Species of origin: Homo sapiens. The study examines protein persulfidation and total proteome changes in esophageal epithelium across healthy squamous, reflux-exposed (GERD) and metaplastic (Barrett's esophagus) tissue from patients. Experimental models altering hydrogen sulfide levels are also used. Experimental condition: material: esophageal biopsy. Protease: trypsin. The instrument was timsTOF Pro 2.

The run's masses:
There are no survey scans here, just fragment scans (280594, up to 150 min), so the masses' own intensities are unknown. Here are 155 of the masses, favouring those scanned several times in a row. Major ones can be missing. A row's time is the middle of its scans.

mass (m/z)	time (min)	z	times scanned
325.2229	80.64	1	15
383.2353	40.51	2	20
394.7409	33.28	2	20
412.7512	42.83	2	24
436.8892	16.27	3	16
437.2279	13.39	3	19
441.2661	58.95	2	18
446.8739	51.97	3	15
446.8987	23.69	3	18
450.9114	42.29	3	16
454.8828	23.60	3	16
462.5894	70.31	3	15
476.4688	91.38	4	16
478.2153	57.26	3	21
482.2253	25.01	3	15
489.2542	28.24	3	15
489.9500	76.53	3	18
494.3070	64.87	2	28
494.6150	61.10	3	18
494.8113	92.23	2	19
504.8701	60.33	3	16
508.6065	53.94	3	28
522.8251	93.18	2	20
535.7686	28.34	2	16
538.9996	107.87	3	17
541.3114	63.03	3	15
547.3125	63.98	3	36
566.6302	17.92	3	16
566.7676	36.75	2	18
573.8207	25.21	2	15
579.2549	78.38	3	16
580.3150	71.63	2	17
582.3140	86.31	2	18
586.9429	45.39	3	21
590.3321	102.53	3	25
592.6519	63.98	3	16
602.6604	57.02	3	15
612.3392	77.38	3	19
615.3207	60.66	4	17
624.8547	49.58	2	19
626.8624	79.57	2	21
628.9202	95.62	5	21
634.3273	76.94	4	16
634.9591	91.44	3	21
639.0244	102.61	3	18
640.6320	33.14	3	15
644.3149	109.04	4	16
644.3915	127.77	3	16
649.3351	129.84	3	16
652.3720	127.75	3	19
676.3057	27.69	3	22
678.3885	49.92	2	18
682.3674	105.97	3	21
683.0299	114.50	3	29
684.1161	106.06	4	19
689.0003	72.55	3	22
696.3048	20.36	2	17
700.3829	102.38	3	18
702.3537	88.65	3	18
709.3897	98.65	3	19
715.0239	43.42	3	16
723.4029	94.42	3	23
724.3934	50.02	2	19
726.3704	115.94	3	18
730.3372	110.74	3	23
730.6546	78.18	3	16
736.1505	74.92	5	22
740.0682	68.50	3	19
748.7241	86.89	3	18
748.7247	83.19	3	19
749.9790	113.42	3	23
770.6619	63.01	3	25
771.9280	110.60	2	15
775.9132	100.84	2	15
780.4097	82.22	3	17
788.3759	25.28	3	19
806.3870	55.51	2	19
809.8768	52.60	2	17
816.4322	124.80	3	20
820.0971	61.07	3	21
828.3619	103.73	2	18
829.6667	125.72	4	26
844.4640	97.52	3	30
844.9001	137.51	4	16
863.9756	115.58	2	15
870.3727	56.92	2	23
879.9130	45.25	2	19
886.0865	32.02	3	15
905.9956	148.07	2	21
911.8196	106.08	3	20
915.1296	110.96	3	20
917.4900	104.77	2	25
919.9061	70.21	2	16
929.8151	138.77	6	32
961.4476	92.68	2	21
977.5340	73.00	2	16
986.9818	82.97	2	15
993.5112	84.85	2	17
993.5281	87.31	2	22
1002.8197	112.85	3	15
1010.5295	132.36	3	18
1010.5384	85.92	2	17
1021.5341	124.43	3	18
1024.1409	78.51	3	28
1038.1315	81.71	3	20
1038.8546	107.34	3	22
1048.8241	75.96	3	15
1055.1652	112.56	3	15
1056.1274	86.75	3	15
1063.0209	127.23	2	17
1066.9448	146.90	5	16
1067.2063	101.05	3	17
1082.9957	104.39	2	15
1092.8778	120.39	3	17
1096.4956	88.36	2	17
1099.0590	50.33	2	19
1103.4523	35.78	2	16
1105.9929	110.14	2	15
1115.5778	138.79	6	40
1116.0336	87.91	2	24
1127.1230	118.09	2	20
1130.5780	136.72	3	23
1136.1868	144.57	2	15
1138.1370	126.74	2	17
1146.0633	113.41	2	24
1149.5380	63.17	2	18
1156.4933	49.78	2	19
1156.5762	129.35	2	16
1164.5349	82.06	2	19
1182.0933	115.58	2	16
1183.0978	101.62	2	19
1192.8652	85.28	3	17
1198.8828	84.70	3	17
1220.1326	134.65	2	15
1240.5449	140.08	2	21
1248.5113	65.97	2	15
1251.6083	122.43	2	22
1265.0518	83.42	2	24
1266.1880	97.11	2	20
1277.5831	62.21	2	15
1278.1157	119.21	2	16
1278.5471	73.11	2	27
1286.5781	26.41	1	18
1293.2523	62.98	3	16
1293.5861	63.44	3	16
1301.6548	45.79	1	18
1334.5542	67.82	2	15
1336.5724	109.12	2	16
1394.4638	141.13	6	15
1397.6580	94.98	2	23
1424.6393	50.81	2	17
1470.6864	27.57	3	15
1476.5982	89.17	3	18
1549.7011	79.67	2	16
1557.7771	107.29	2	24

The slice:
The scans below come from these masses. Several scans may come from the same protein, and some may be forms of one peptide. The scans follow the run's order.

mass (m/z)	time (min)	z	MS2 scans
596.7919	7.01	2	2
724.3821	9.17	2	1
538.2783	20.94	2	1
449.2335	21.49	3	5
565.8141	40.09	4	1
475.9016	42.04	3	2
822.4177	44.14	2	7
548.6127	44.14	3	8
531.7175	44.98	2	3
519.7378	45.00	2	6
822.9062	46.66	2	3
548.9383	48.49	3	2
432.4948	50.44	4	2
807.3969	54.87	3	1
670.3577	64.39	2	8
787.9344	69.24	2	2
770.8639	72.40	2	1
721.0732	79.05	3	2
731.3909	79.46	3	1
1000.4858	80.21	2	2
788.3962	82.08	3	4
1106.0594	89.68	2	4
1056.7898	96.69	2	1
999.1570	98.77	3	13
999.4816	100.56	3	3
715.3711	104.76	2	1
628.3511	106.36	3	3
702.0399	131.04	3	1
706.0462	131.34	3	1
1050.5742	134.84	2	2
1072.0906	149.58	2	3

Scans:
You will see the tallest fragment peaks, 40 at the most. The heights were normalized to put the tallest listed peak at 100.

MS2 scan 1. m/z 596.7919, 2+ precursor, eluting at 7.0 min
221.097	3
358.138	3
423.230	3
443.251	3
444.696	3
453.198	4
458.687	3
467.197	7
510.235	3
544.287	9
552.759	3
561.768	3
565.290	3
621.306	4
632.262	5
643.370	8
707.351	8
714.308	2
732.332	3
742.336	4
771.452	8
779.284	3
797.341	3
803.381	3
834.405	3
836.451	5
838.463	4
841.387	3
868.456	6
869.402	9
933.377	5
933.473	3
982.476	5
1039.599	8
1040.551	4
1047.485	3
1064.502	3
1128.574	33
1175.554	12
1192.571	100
Ions assigned: y4 = 544.287 | y5 +Y = 707.351 | y8 +DNK = 1064.502 | b4 = 358.138 | b8 = 933.377 | b8^2 = 467.197 | y8-NH3 = 1047.485 | y9-NH3^2 = 552.759 | b6-NH3 = 632.262 | b7-NH3 = 779.284 | b8-NH3^2 = 458.687 | parent = 1192.571
Leading candidate: AGDNKYM[Oxidation]HLK - 0.99
Source protein: Cystatin-A (CSTA, P01040)

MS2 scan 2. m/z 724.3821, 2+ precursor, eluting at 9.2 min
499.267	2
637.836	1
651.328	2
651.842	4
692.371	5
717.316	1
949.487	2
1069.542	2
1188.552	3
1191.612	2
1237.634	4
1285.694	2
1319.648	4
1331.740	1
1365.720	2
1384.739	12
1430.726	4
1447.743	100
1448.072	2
Ions assigned: y7 = 949.487 | b5 = 499.267 | b10 = 1188.552 | b11^2 +L = 651.328 | parent = 1447.743
Leading candidate: VRAGDNKYM[Oxidation]HLK - 0.90
Source protein: Cystatin-A (CSTA, P01040)

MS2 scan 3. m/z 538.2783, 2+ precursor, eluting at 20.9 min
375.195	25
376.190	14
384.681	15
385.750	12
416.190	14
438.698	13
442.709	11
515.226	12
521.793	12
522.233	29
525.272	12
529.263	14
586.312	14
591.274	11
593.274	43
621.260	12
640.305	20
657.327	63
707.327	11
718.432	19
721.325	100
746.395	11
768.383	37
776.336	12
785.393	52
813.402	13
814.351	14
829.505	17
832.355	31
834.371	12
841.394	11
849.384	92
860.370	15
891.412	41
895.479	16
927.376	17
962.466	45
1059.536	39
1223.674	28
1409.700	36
Ions assigned: y3 +AER = 375.195 | y4 +M[Oxidation] = 522.233 | y5 +A = 593.274 | y6 +Q = 721.325 | y7 +Q = 849.384 | y8 +L = 962.466 | y6-CH4SO = 657.327 | y7-NH3 = 832.355 | y7-H2O^2 = 416.190
Leading candidate: LLQQAM[Oxidation]AER - 0.99
Source protein: Pleckstrin homology-like domain family B member 3 (PHLDB3, Q6NSJ2)

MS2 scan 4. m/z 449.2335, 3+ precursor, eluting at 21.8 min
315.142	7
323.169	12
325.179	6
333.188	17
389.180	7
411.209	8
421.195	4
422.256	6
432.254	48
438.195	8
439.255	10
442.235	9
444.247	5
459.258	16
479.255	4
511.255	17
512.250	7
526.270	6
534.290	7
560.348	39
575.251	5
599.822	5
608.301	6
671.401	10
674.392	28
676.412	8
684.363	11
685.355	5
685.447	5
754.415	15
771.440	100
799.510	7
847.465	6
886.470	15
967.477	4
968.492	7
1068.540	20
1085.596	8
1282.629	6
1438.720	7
Ions assigned: y3 +SAR = 333.188 | y4 +V = 432.254 | y5 +K = 560.348 | y6 +N = 674.392 | y7 +P = 771.440 | y8 +D = 886.470 | y9^2 +A = 479.255 | y11^2 +LQ = 599.822 | b3 +M[Oxidation]LQ = 389.180 | b5 +AD = 575.251 | y7-NH3 = 754.415 | y10-NH3 = 1068.540 | y10-H2O^2 = 534.290 | b6-CH4SO = 608.301
Leading candidate: M[Oxidation]LQADPNKVSAR - 0.99
Source protein: RNA-splicing ligase RtcB homolog (RTCB, Q9Y3I0)

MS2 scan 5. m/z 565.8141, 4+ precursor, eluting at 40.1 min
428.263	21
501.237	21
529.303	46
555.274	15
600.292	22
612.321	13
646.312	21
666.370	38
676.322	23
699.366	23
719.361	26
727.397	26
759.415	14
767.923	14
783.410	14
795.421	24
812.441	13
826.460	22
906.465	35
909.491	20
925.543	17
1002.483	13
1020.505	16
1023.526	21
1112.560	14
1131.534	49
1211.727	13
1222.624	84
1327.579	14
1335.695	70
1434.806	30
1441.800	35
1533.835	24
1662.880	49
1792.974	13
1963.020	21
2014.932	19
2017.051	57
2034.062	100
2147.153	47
Ions assigned: y4 = 428.263 | y5 +T = 529.303 | y6 +H = 666.370 | y8 +DK = 909.491 | y9 +N = 1023.526 | y11 +AQ = 1222.624 | y12 +I = 1335.695 | y13 +V = 1434.806 | y14 +V = 1533.835 | y15 +E = 1662.880 | y18 +GDK = 1963.020 | y19 +A = 2034.062 | y20 +I = 2147.153 | b7 = 727.397 | b8 +V = 826.460 | b9 +V = 925.543 | y19-NH3 = 2017.051
Leading candidate: IIAGDKEVVIAQNDKHTGPVR - 0.99
Source protein: Protein transport protein Sec31A (SEC31A, O94979)

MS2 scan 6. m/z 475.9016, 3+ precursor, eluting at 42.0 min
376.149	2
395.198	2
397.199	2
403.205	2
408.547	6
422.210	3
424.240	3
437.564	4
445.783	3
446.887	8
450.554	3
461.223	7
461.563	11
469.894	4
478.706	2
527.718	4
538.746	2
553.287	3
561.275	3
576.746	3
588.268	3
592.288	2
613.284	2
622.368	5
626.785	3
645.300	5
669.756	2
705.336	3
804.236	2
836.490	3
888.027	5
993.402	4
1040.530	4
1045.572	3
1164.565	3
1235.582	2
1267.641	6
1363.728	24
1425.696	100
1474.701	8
Ions assigned: no assignments
Leading candidate: unknown

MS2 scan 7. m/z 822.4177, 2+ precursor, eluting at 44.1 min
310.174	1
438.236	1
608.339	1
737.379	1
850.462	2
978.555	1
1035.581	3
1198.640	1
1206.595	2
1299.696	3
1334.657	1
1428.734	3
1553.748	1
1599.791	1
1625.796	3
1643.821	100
Ions assigned: y2 +YK = 310.174 | y3 +Q = 438.236 | y5 +AV = 608.339 | y6 +E = 737.379 | y7 +L = 850.462 | y8 +K = 978.555 | y9 +G = 1035.581 | y10 +Y = 1198.640 | y11 +T = 1299.696 | y12 +E = 1428.734 | b11 = 1206.595 | b12 +Q = 1334.657 | parent = 1643.821
Leading candidate: TNETYGKLEAVQYK - 0.99
Source protein: Cystatin-A (CSTA, P01040)

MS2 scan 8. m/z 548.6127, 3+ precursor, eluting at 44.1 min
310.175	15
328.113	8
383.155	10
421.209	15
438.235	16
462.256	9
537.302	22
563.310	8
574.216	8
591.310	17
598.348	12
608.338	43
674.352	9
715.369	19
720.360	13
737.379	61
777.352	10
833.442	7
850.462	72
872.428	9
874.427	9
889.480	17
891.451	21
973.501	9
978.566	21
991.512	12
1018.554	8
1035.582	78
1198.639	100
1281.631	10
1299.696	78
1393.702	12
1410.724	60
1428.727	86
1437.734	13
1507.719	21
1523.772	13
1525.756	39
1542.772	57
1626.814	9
The same neutral mass as scan 7, in a different charge state and at about the same time. Shared peaks include scan 7's y5, y6, y7, y8, y9, y10, y11 and y12.
Ions assigned: y2 +YK = 310.175 | y3 +Q = 438.235 | y4 +V = 537.302 | y5 +A = 608.338 | y6 +E = 737.379 | y7 +L = 850.462 | y8 +K = 978.566 | y9 +G = 1035.582 | y10 +Y = 1198.639 | y11 +T = 1299.696 | y12 +E = 1428.727 | y13 +N = 1542.772 | y3-NH3 = 421.209 | y5-NH3 = 591.310 | y6-NH3 = 720.360 | y7-NH3 = 833.442 | y9-NH3 = 1018.554 | y12-H2O = 1410.724 | y13-NH3 = 1525.756 | b3-NH3 = 328.113
Leading candidate: TNETYGKLEAVQYK - 0.99
Source protein: Cystatin-A (CSTA, P01040)

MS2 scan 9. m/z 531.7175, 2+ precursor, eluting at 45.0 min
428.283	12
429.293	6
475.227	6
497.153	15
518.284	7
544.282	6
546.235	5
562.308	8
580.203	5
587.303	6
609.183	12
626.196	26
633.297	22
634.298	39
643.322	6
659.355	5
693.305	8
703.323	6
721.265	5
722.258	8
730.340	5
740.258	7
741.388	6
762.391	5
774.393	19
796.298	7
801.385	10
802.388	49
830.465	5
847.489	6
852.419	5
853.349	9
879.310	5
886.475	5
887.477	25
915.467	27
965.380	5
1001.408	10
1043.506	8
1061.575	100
Ions assigned: b4 = 497.153 | b5 +E = 626.196 | b5-NH3 = 609.183 | b6-H2O = 721.265 | b6-NH3 = 722.258
Leading candidate: NKDDELTGF, carrying an aluminium ion in place of three protons (+23.958 Da) at an undetermined site - 0.40; alternatively other - 0.60
Source protein: Cystatin-A (CSTA, P01040), if the peptide is right

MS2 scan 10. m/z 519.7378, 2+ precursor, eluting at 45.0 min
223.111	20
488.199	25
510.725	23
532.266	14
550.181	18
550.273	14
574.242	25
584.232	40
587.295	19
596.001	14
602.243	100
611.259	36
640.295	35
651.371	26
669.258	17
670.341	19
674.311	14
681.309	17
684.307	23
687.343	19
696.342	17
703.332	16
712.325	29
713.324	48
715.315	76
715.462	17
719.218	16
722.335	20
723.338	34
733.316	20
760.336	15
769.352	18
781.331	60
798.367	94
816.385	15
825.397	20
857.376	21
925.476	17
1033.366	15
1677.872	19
Ions assigned: y2 +GF = 223.111 | y6 = 681.309 | b5 = 602.243 | b6 +L = 715.315 | b7 +T = 816.385 | b5-H2O = 584.232 | b7-H2O = 798.367 | int KDDE = 488.199
Leading candidate: NKDDELTGF - 0.99
Source protein: Cystatin-A (CSTA, P01040)

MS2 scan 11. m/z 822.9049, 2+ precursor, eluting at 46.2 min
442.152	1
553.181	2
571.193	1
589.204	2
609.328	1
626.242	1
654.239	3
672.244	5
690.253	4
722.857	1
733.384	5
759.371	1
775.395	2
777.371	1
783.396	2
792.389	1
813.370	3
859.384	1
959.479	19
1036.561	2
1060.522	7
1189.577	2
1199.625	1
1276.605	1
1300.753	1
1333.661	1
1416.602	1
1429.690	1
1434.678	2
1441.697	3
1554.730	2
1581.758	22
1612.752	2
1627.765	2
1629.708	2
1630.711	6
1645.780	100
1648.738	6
Ions assigned: no assignments
Leading candidate: none found

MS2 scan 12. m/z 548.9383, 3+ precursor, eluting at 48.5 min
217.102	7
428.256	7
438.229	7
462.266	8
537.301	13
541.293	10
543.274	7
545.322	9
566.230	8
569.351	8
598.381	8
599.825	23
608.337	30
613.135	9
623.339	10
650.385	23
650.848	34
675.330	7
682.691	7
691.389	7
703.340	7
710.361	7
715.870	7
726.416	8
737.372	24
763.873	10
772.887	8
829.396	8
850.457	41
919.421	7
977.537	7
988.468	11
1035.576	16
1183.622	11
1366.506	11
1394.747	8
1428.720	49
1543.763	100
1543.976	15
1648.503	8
Compared with scan 7, this peptide measures about 0.97 Da heavier. Shared peaks include scan 7's y3, y5, y6, y7, y9 and y12.
Ions assigned: y3 +QYK = 438.229 | y4 +V = 537.301 | y5 +A = 608.337 | y6 +E = 737.372 | y7 +L = 850.457 | y9 +GK = 1035.576 | y10^2 +Y = 599.825 | y12 +ET = 1428.720 | y13 +N[Deamidated] = 1543.763 | y13-NH3^2 = 763.873 | parent-NH3^3 = 543.274 | int YGKL = 462.266
Leading candidate: TN[Deamidated]ETYGKLEAVQYK - 0.85; alternatively other - 0.15
Source protein: Cystatin-A (CSTA, P01040)

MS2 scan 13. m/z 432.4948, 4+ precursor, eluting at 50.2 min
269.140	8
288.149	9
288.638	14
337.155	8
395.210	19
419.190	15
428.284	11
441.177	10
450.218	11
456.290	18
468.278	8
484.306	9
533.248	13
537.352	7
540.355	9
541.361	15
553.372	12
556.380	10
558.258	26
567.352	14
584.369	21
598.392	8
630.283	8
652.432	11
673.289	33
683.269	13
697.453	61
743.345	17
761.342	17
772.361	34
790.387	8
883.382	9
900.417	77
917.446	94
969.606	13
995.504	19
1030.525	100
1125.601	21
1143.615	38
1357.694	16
Ions assigned: y5 = 584.369 | y6 +L = 697.453 | b10 = 1030.525 | b11 +L = 1143.615 | y5-NH3 = 567.352 | b11-H2O = 1125.601
Leading candidate: EKLSDGIGVMLPQVLK - 0.60; alternatively other - 0.40
Source protein: DNA mismatch repair protein Msh6 (MSH6, P52701), if the peptide is right

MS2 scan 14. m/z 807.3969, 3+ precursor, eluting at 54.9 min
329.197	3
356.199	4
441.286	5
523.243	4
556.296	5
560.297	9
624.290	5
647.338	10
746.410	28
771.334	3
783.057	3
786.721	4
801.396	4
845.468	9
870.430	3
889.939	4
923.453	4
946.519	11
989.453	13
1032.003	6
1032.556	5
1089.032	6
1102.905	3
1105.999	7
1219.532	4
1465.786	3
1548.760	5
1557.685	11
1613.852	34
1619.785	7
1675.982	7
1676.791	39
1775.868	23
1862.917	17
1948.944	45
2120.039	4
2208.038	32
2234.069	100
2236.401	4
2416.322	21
Ions assigned: y6 = 647.338 | y7 +V = 746.410 | y8 +V = 845.468 | y9 +T = 946.519 | y21 = 2208.038 | b8 = 870.430 | b11 +M[Oxidation]DS = 1219.532 | b15-H2O = 1557.685 | parent-H2O^3 = 801.396
Leading candidate: LVEGEEGRM[Oxidation]DSPSATVVSAVQSR - 0.90
Source protein: Keratin, type II cytoskeletal 80 (KRT80, Q6KB66) (or a close relative), a common contaminant
Probable second peptide in the scan: AIGGGLSSVGGGSSTIKYTTTSSSSR, charge 3, m/z 806.74; its peaks: y5 = 523.243 | y6 = 624.290 | y16 = 1619.785 | y17 = 1676.791 | y18 = 1775.868 | y22 = 2120.039 | y24 = 2234.069

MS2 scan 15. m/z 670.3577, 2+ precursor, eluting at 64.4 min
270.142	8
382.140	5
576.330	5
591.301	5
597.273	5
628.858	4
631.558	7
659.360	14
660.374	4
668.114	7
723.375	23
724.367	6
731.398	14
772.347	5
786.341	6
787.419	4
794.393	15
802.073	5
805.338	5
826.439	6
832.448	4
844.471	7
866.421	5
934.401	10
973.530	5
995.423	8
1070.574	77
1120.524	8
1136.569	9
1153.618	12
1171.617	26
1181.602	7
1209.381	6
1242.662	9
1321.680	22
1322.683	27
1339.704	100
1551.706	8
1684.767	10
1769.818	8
Ions assigned: y6 = 731.398 | y7 +I = 844.471 | y8 +E = 973.530 | y9 +P = 1070.574 | y10 +T = 1171.617 | y11 +A = 1242.662 | b3 +PAT = 270.142 | b8 = 866.421 | y10-H2O = 1153.618 | parent = 1339.704
Leading candidate: PATPEIQEIVDK - 0.99
Source protein: Cystatin-A (CSTA, P01040)

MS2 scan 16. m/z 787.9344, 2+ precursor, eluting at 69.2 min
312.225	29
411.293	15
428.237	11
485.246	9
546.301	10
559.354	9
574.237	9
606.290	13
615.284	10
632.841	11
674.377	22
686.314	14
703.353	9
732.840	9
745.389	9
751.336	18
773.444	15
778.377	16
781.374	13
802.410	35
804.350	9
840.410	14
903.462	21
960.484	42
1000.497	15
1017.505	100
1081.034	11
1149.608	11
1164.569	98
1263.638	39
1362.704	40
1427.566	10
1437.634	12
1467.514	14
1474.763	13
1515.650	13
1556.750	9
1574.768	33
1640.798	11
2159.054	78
Ions assigned: y6 = 546.301 | y8 +AQ = 745.389 | y9 +G = 802.410 | y10 +T = 903.462 | y11 +G = 960.484 | y12 +G = 1017.505 | y13 +F = 1164.569 | y14 +V = 1263.638 | y15 +V = 1362.704 | b3 +LVV = 312.225 | b4 +V = 411.293 | b8 = 773.444
Leading candidate: LVVVFGGTGAQGGSVAR - 0.99
Source protein: NmrA-like family domain-containing protein 1 (NMRAL1, Q9HBL8)

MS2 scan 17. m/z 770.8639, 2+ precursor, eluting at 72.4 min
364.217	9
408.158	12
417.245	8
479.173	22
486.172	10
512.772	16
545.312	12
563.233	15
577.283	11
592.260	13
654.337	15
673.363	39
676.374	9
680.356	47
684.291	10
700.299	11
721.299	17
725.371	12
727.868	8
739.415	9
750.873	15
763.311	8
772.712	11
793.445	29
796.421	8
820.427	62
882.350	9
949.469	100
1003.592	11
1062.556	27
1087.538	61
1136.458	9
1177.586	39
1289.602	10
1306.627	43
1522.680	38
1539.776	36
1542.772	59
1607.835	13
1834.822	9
Ions assigned: y3 +LER = 417.245 | y4 +Q = 545.312 | y5 +Q = 673.363 | y6 +F = 820.427 | y7 +E = 949.469 | y8 +L = 1062.556 | y9 +D = 1177.586 | y10 +E = 1306.627 | b4 = 479.173 | b5 +L = 592.260 | b6 +E = 721.299 | y10-NH3 = 1289.602
Leading candidate: AYEDLEFQQLER - 0.99
Source protein: Pleckstrin homology-like domain family B member 3 (PHLDB3, Q6NSJ2)

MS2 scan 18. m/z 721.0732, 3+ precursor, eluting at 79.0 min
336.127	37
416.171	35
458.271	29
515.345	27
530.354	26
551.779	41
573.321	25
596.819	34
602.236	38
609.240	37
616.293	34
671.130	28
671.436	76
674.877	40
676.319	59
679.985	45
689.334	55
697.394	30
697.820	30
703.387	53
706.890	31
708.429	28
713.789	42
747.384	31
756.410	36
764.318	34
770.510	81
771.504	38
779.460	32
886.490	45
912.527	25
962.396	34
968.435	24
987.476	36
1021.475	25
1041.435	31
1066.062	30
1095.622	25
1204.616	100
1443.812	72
Ions assigned: y5 = 515.345 | y7 +GV = 671.436 | y8 +V = 770.510 | b10^2 = 551.779
Leading candidate: KAVQLTQAM[Oxidation]DTSTVGVLLAAK - 0.60; alternatively other - 0.40
Source protein: Protein transport protein Sec31A (SEC31A, O94979), if the peptide is right

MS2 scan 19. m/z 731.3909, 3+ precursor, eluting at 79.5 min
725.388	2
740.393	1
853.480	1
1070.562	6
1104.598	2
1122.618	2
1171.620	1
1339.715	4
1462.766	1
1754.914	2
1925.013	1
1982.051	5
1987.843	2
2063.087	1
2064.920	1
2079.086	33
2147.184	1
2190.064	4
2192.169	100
Ions assigned: y9 = 1070.562 | y10 +T = 1171.620 | y12 +PA = 1339.715 | y16 = 1754.914 | y18 +GL = 1925.013 | y19 +G = 1982.051 | y20 +P = 2079.086 | b8 = 725.388 | b9 +K = 853.480 | b12 +PAT = 1122.618 | b12-H2O = 1104.598 | parent = 2192.169
Leading candidate: IPGGLSEAKPATPEIQEIVDK - 0.90
Source protein: Cystatin-A (CSTA, P01040)

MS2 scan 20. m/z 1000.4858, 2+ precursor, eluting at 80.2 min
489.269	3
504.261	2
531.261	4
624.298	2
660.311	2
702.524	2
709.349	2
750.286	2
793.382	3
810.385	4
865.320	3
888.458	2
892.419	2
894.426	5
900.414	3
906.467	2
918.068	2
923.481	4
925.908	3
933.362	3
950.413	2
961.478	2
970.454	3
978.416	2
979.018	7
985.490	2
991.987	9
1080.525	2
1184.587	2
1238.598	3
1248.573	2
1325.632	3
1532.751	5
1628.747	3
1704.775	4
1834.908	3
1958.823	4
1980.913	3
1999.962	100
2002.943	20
Ions assigned: y4 = 489.269 | y6 +GY = 709.349 | y7 +T = 810.385 | y8 +L = 923.481 | y16^2 = 900.414 | b7 = 750.286 | b8 +D = 865.320 | b9 +L = 978.416 | y7-NH3 = 793.382 | y8-NH3 = 906.467 | y14-NH3 = 1628.747 | a9 = 950.413 | parent-NH3^2 = 991.987
Leading candidate: SLPGQNEDLVLTGYQVDK and an aluminium ion in place of three protons (+23.958 Da), position not fixed by the fragments - 0.40; alternatively other - 0.60
Source protein: Cystatin-A (CSTA, P01040), if the peptide is right

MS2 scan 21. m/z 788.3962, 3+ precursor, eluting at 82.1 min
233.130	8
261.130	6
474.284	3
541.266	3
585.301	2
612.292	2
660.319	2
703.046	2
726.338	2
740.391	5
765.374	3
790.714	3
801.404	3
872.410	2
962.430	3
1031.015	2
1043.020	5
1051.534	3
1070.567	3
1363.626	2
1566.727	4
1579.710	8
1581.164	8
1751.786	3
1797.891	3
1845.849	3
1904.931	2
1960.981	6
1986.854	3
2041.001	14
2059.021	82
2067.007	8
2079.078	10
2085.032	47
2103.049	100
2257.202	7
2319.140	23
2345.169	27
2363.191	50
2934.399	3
Ions assigned: no assignments
Leading candidate: no confident match

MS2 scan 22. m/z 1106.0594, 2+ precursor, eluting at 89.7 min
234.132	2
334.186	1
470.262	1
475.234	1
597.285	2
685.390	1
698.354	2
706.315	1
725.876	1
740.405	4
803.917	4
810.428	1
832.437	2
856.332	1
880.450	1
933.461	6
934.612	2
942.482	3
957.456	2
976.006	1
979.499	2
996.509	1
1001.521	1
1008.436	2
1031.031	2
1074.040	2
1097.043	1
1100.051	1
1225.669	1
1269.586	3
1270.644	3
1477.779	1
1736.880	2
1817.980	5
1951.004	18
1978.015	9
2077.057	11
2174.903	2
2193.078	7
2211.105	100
Ions assigned: y4 = 475.234 | y8 = 942.482 | y19 = 1951.004 | y19^2 = 976.006 | b17 = 1736.880 | b18^2 +E = 933.461 | b20-NH3^2 = 1031.031 | parent-H2O^2 = 1097.043 | parent = 2211.105
Leading candidate: M[Oxidation]IPGGLSEAKPATPEIQEIVD - 0.60; alternatively other - 0.40
Source protein: Cystatin-A (CSTA, P01040), if the peptide is right

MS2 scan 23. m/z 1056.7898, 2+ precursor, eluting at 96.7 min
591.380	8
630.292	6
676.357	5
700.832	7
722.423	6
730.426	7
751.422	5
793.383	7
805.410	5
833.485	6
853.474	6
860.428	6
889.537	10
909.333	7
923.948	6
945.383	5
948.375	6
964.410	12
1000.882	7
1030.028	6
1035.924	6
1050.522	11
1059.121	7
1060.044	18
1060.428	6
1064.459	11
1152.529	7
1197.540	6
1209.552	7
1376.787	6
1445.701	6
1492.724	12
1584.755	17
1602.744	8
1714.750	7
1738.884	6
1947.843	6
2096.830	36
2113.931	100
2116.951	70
Ions assigned: no assignments
Leading candidate: no reliable match

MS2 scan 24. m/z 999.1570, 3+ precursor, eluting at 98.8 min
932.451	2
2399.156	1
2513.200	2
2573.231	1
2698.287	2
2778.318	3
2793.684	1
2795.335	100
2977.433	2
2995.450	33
Ions assigned: y21 = 2399.156 | y22 +N = 2513.200 | y24 +GQ = 2698.287 | y25 +P = 2795.335 | y25^3 = 932.451 | y25-NH3 = 2778.318 | parent = 2995.450
Leading candidate: SLPGQNEDLVLTGYQVDKNKDDELTGF - 0.60; alternatively other - 0.40
Source protein: Cystatin-A (CSTA, P01040), if the peptide is right

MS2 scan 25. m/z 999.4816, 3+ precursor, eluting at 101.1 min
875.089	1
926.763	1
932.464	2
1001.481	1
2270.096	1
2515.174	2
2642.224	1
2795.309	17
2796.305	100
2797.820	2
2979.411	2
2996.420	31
Ions assigned: y20 = 2270.096 | y23 +QN[Deamidated]E = 2642.224 | y25 +PG = 2796.305 | parent = 2996.420
Leading candidate: SLPGQN[Deamidated]EDLVLTGYQVDKNKDDELTGF - 0.15; alternatively SLPGQNEDLVLTGYQVDKNKDDELTGF selected as M+1 - 0.15; alternatively SLPGQNEDLVLTGYQVDKN[Deamidated]KDDELTGF - 0.10; alternatively SLPGQ[Deamidated]NEDLVLTGYQVDKNKDDELTGF - 0.05; alternatively other - 0.55
Source protein: Cystatin-A (CSTA, P01040), if the peptide is right

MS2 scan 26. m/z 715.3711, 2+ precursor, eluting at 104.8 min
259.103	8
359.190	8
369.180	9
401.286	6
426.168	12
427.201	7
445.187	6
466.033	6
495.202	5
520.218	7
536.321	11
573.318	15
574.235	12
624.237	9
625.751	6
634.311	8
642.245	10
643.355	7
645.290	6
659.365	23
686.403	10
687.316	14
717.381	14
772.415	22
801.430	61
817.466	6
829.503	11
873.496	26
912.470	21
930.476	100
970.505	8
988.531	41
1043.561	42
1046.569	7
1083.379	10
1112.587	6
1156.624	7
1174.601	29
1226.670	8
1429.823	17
Ions assigned: y5 = 573.318 | y6 +I = 686.403 | y7 +D = 801.430 | y8 +E = 930.476 | y9 +L = 1043.561 | y10 +L = 1156.624 | y8-H2O = 912.470 | y11-NH3 = 1226.670 | b4-H2O = 369.180 | int DITD = 445.187
Leading candidate: ADSLLEDITDIPK - 0.99
Source protein: Fermitin family homolog 1 (FERMT1, Q9BQL6)
Probable second peptide in the scan: EQWDTIEELIR, charge 2, m/z 716.36; its peaks: y3 = 401.286 | y5 = 659.365 | y7 = 873.496 | y9 = 1174.601

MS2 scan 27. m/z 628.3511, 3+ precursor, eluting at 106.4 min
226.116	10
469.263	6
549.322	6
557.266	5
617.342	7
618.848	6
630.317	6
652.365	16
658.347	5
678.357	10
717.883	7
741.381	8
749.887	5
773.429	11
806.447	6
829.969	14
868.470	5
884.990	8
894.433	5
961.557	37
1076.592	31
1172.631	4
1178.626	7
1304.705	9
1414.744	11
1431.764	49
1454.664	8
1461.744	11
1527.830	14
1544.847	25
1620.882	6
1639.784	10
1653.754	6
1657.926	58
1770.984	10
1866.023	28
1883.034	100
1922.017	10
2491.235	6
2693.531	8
Ions assigned: no assignments
Leading candidate: no confident match

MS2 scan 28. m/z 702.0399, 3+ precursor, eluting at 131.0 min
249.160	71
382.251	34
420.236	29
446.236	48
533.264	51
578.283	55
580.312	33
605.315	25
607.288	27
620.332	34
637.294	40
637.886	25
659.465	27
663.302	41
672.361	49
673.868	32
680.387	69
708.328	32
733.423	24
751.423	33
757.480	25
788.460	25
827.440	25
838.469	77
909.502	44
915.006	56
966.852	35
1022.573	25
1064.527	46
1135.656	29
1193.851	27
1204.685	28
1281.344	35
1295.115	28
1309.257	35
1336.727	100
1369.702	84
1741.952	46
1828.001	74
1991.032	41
Ions assigned: y6 = 751.423 | y7 +S = 838.469 | y8 +A = 909.502 | y9 +L = 1022.573 | y10 +I = 1135.656 | y13 +GGS = 1336.727 | y17 = 1828.001 | y18 +Y = 1991.032 | y5-H2O = 620.332 | y6-H2O = 733.423 | y11-H2O = 1204.685 | b5-H2O = 637.294 | b10-H2O = 1064.527 | a2 = 249.160
Leading candidate: LYSTW[Trp->Kynurenin]IGGSILASLDTFKK - 0.35; alternatively other - 0.65
Source protein: Alpha-centractin (ACTR1A, P61163) (or a close relative), if the peptide is right

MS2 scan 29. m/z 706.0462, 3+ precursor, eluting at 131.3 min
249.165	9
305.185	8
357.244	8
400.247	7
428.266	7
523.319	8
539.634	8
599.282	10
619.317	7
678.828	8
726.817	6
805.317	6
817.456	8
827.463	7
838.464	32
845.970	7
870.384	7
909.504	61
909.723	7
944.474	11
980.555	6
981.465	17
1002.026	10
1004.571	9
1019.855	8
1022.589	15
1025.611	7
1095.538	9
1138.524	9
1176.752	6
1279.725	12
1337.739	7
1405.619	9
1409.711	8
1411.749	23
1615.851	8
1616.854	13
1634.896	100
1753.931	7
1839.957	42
Ions assigned: y4 = 523.319 | y7 +SLD = 838.464 | y8 +A = 909.504 | y9 +L = 1022.589 | y12 +GSI = 1279.725 | y18^2 = 1002.026 | b9 = 981.465 | y9-H2O = 1004.571 | y15-NH3 = 1634.896 | y15-H2O^2 = 817.456
Leading candidate: LYSTW[Oxidation]IGGSILASLDTFKK - 0.35; alternatively other - 0.65
Source protein: Alpha-centractin (ACTR1A, P61163) (or a close relative), if the peptide is right

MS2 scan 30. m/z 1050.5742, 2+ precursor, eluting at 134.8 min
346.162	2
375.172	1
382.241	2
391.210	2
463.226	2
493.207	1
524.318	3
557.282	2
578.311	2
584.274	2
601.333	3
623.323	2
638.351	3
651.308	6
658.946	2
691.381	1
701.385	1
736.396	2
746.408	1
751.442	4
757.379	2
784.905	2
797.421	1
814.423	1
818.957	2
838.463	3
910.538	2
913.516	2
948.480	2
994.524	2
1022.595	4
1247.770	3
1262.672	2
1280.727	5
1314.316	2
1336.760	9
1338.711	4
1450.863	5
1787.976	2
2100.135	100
Ions assigned: y5 = 638.351 | y6 +L = 751.442 | y7 +S = 838.463 | y9 +LA = 1022.595 | y13 = 1336.760 | b5 = 651.308 | b12 = 1262.672 | a5 = 623.323 | parent = 2100.135
Leading candidate: LYSTWIGGSILASLDTFKK - 0.90
Source protein: Alpha-centractin (ACTR1A, P61163) (or a close relative)

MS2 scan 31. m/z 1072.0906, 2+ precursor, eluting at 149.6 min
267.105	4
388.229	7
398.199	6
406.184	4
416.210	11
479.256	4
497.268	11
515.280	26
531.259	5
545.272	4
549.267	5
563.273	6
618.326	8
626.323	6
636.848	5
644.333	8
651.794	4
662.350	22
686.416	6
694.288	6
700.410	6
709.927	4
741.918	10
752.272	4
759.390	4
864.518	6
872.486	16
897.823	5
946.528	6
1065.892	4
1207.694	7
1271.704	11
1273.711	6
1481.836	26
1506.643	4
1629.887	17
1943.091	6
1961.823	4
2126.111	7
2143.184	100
Ions assigned: y7 = 686.416 | y9 +M[Oxidation]L = 946.528 | y12 +PID = 1271.704 | y14 +PL = 1481.836 | b4 = 416.210 | b5 +V = 515.280 | b6 +F = 662.350 | b7 +P = 759.390 | b8 +L = 872.486 | y12-CH4SO = 1207.694 | b4-H2O = 398.199 | b5-H2O = 497.268 | b6-H2O = 644.333 | parent = 2143.184
Leading candidate: NSTIVFPLPIDM[Oxidation]LQGIIGAK - 0.90
Source protein: Stomatin (STOM, P27105)

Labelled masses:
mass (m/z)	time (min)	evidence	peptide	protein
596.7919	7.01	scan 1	AGDNKYM[Oxidation]HLK	CSTA
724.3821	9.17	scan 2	VRAGDNKYM[Oxidation]HLK	CSTA
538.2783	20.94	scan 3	LLQQAM[Oxidation]AER	PHLDB3
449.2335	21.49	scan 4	M[Oxidation]LQADPNKVSAR	RTCB
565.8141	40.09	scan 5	IIAGDKEVVIAQNDKHTGPVR	SEC31A
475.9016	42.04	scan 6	not assigned	-
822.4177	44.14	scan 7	TNETYGKLEAVQYK	CSTA
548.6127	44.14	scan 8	TNETYGKLEAVQYK	CSTA
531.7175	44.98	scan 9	NKDDELTGF + an aluminium ion in place of three protons (+23.958 Da) (site open) (only a guess)	CSTA, if the peptide is right
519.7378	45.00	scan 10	NKDDELTGF	CSTA
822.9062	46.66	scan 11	not assigned	-
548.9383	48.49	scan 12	TN[Deamidated]ETYGKLEAVQYK	CSTA
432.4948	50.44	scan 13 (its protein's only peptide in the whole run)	EKLSDGIGVMLPQVLK (uncertain)	MSH6, if the peptide is right (rests on one peptide)
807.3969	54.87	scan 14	LVEGEEGRM[Oxidation]DSPSATVVSAVQSR	KRT80 (or a close relative), a contaminant
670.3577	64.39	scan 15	PATPEIQEIVDK	CSTA
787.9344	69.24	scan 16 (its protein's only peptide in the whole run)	LVVVFGGTGAQGGSVAR	NMRAL1 (rests on one peptide)
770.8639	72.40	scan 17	AYEDLEFQQLER	PHLDB3
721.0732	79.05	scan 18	KAVQLTQAM[Oxidation]DTSTVGVLLAAK (uncertain)	SEC31A, if the peptide is right
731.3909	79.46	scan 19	IPGGLSEAKPATPEIQEIVDK	CSTA
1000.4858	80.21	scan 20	SLPGQNEDLVLTGYQVDK + an aluminium ion in place of three protons (+23.958 Da) (site open) (only a guess)	CSTA, if the peptide is right
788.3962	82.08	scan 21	not assigned	-
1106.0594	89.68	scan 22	M[Oxidation]IPGGLSEAKPATPEIQEIVD (uncertain)	CSTA, if the peptide is right
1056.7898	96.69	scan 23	not assigned	-
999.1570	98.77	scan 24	SLPGQNEDLVLTGYQVDKNKDDELTGF (uncertain)	CSTA, if the peptide is right
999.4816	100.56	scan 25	SLPGQN[Deamidated]EDLVLTGYQVDKNKDDELTGF (only a guess)	CSTA, if the peptide is right
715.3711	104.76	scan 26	ADSLLEDITDIPK	FERMT1
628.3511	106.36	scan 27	not assigned	-
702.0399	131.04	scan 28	LYSTW[Trp->Kynurenin]IGGSILASLDTFKK (only a guess)	ACTR1A (or a close relative), if the peptide is right
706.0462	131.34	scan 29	LYSTW[Oxidation]IGGSILASLDTFKK (only a guess)	ACTR1A (or a close relative), if the peptide is right
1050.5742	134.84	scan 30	LYSTWIGGSILASLDTFKK	ACTR1A (or a close relative)
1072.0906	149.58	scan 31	NSTIVFPLPIDM[Oxidation]LQGIIGAK	STOM

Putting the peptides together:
- Scans 1, 2, 7, 8, 10, 12, 15 and 19: 6 peptides of Cystatin-A (CSTA, P01040). These scans cover residues 2-22, 31-44, 57-68 and 90-98 of its 98 residues. Scans 9, 20, 22, 24 and 25 may belong here too.
- Scans 3 and 17: 2 peptides of Pleckstrin homology-like domain family B member 3 (PHLDB3, Q6NSJ2). These scans cover residues 232-243 and 461-469 of its 640 residues.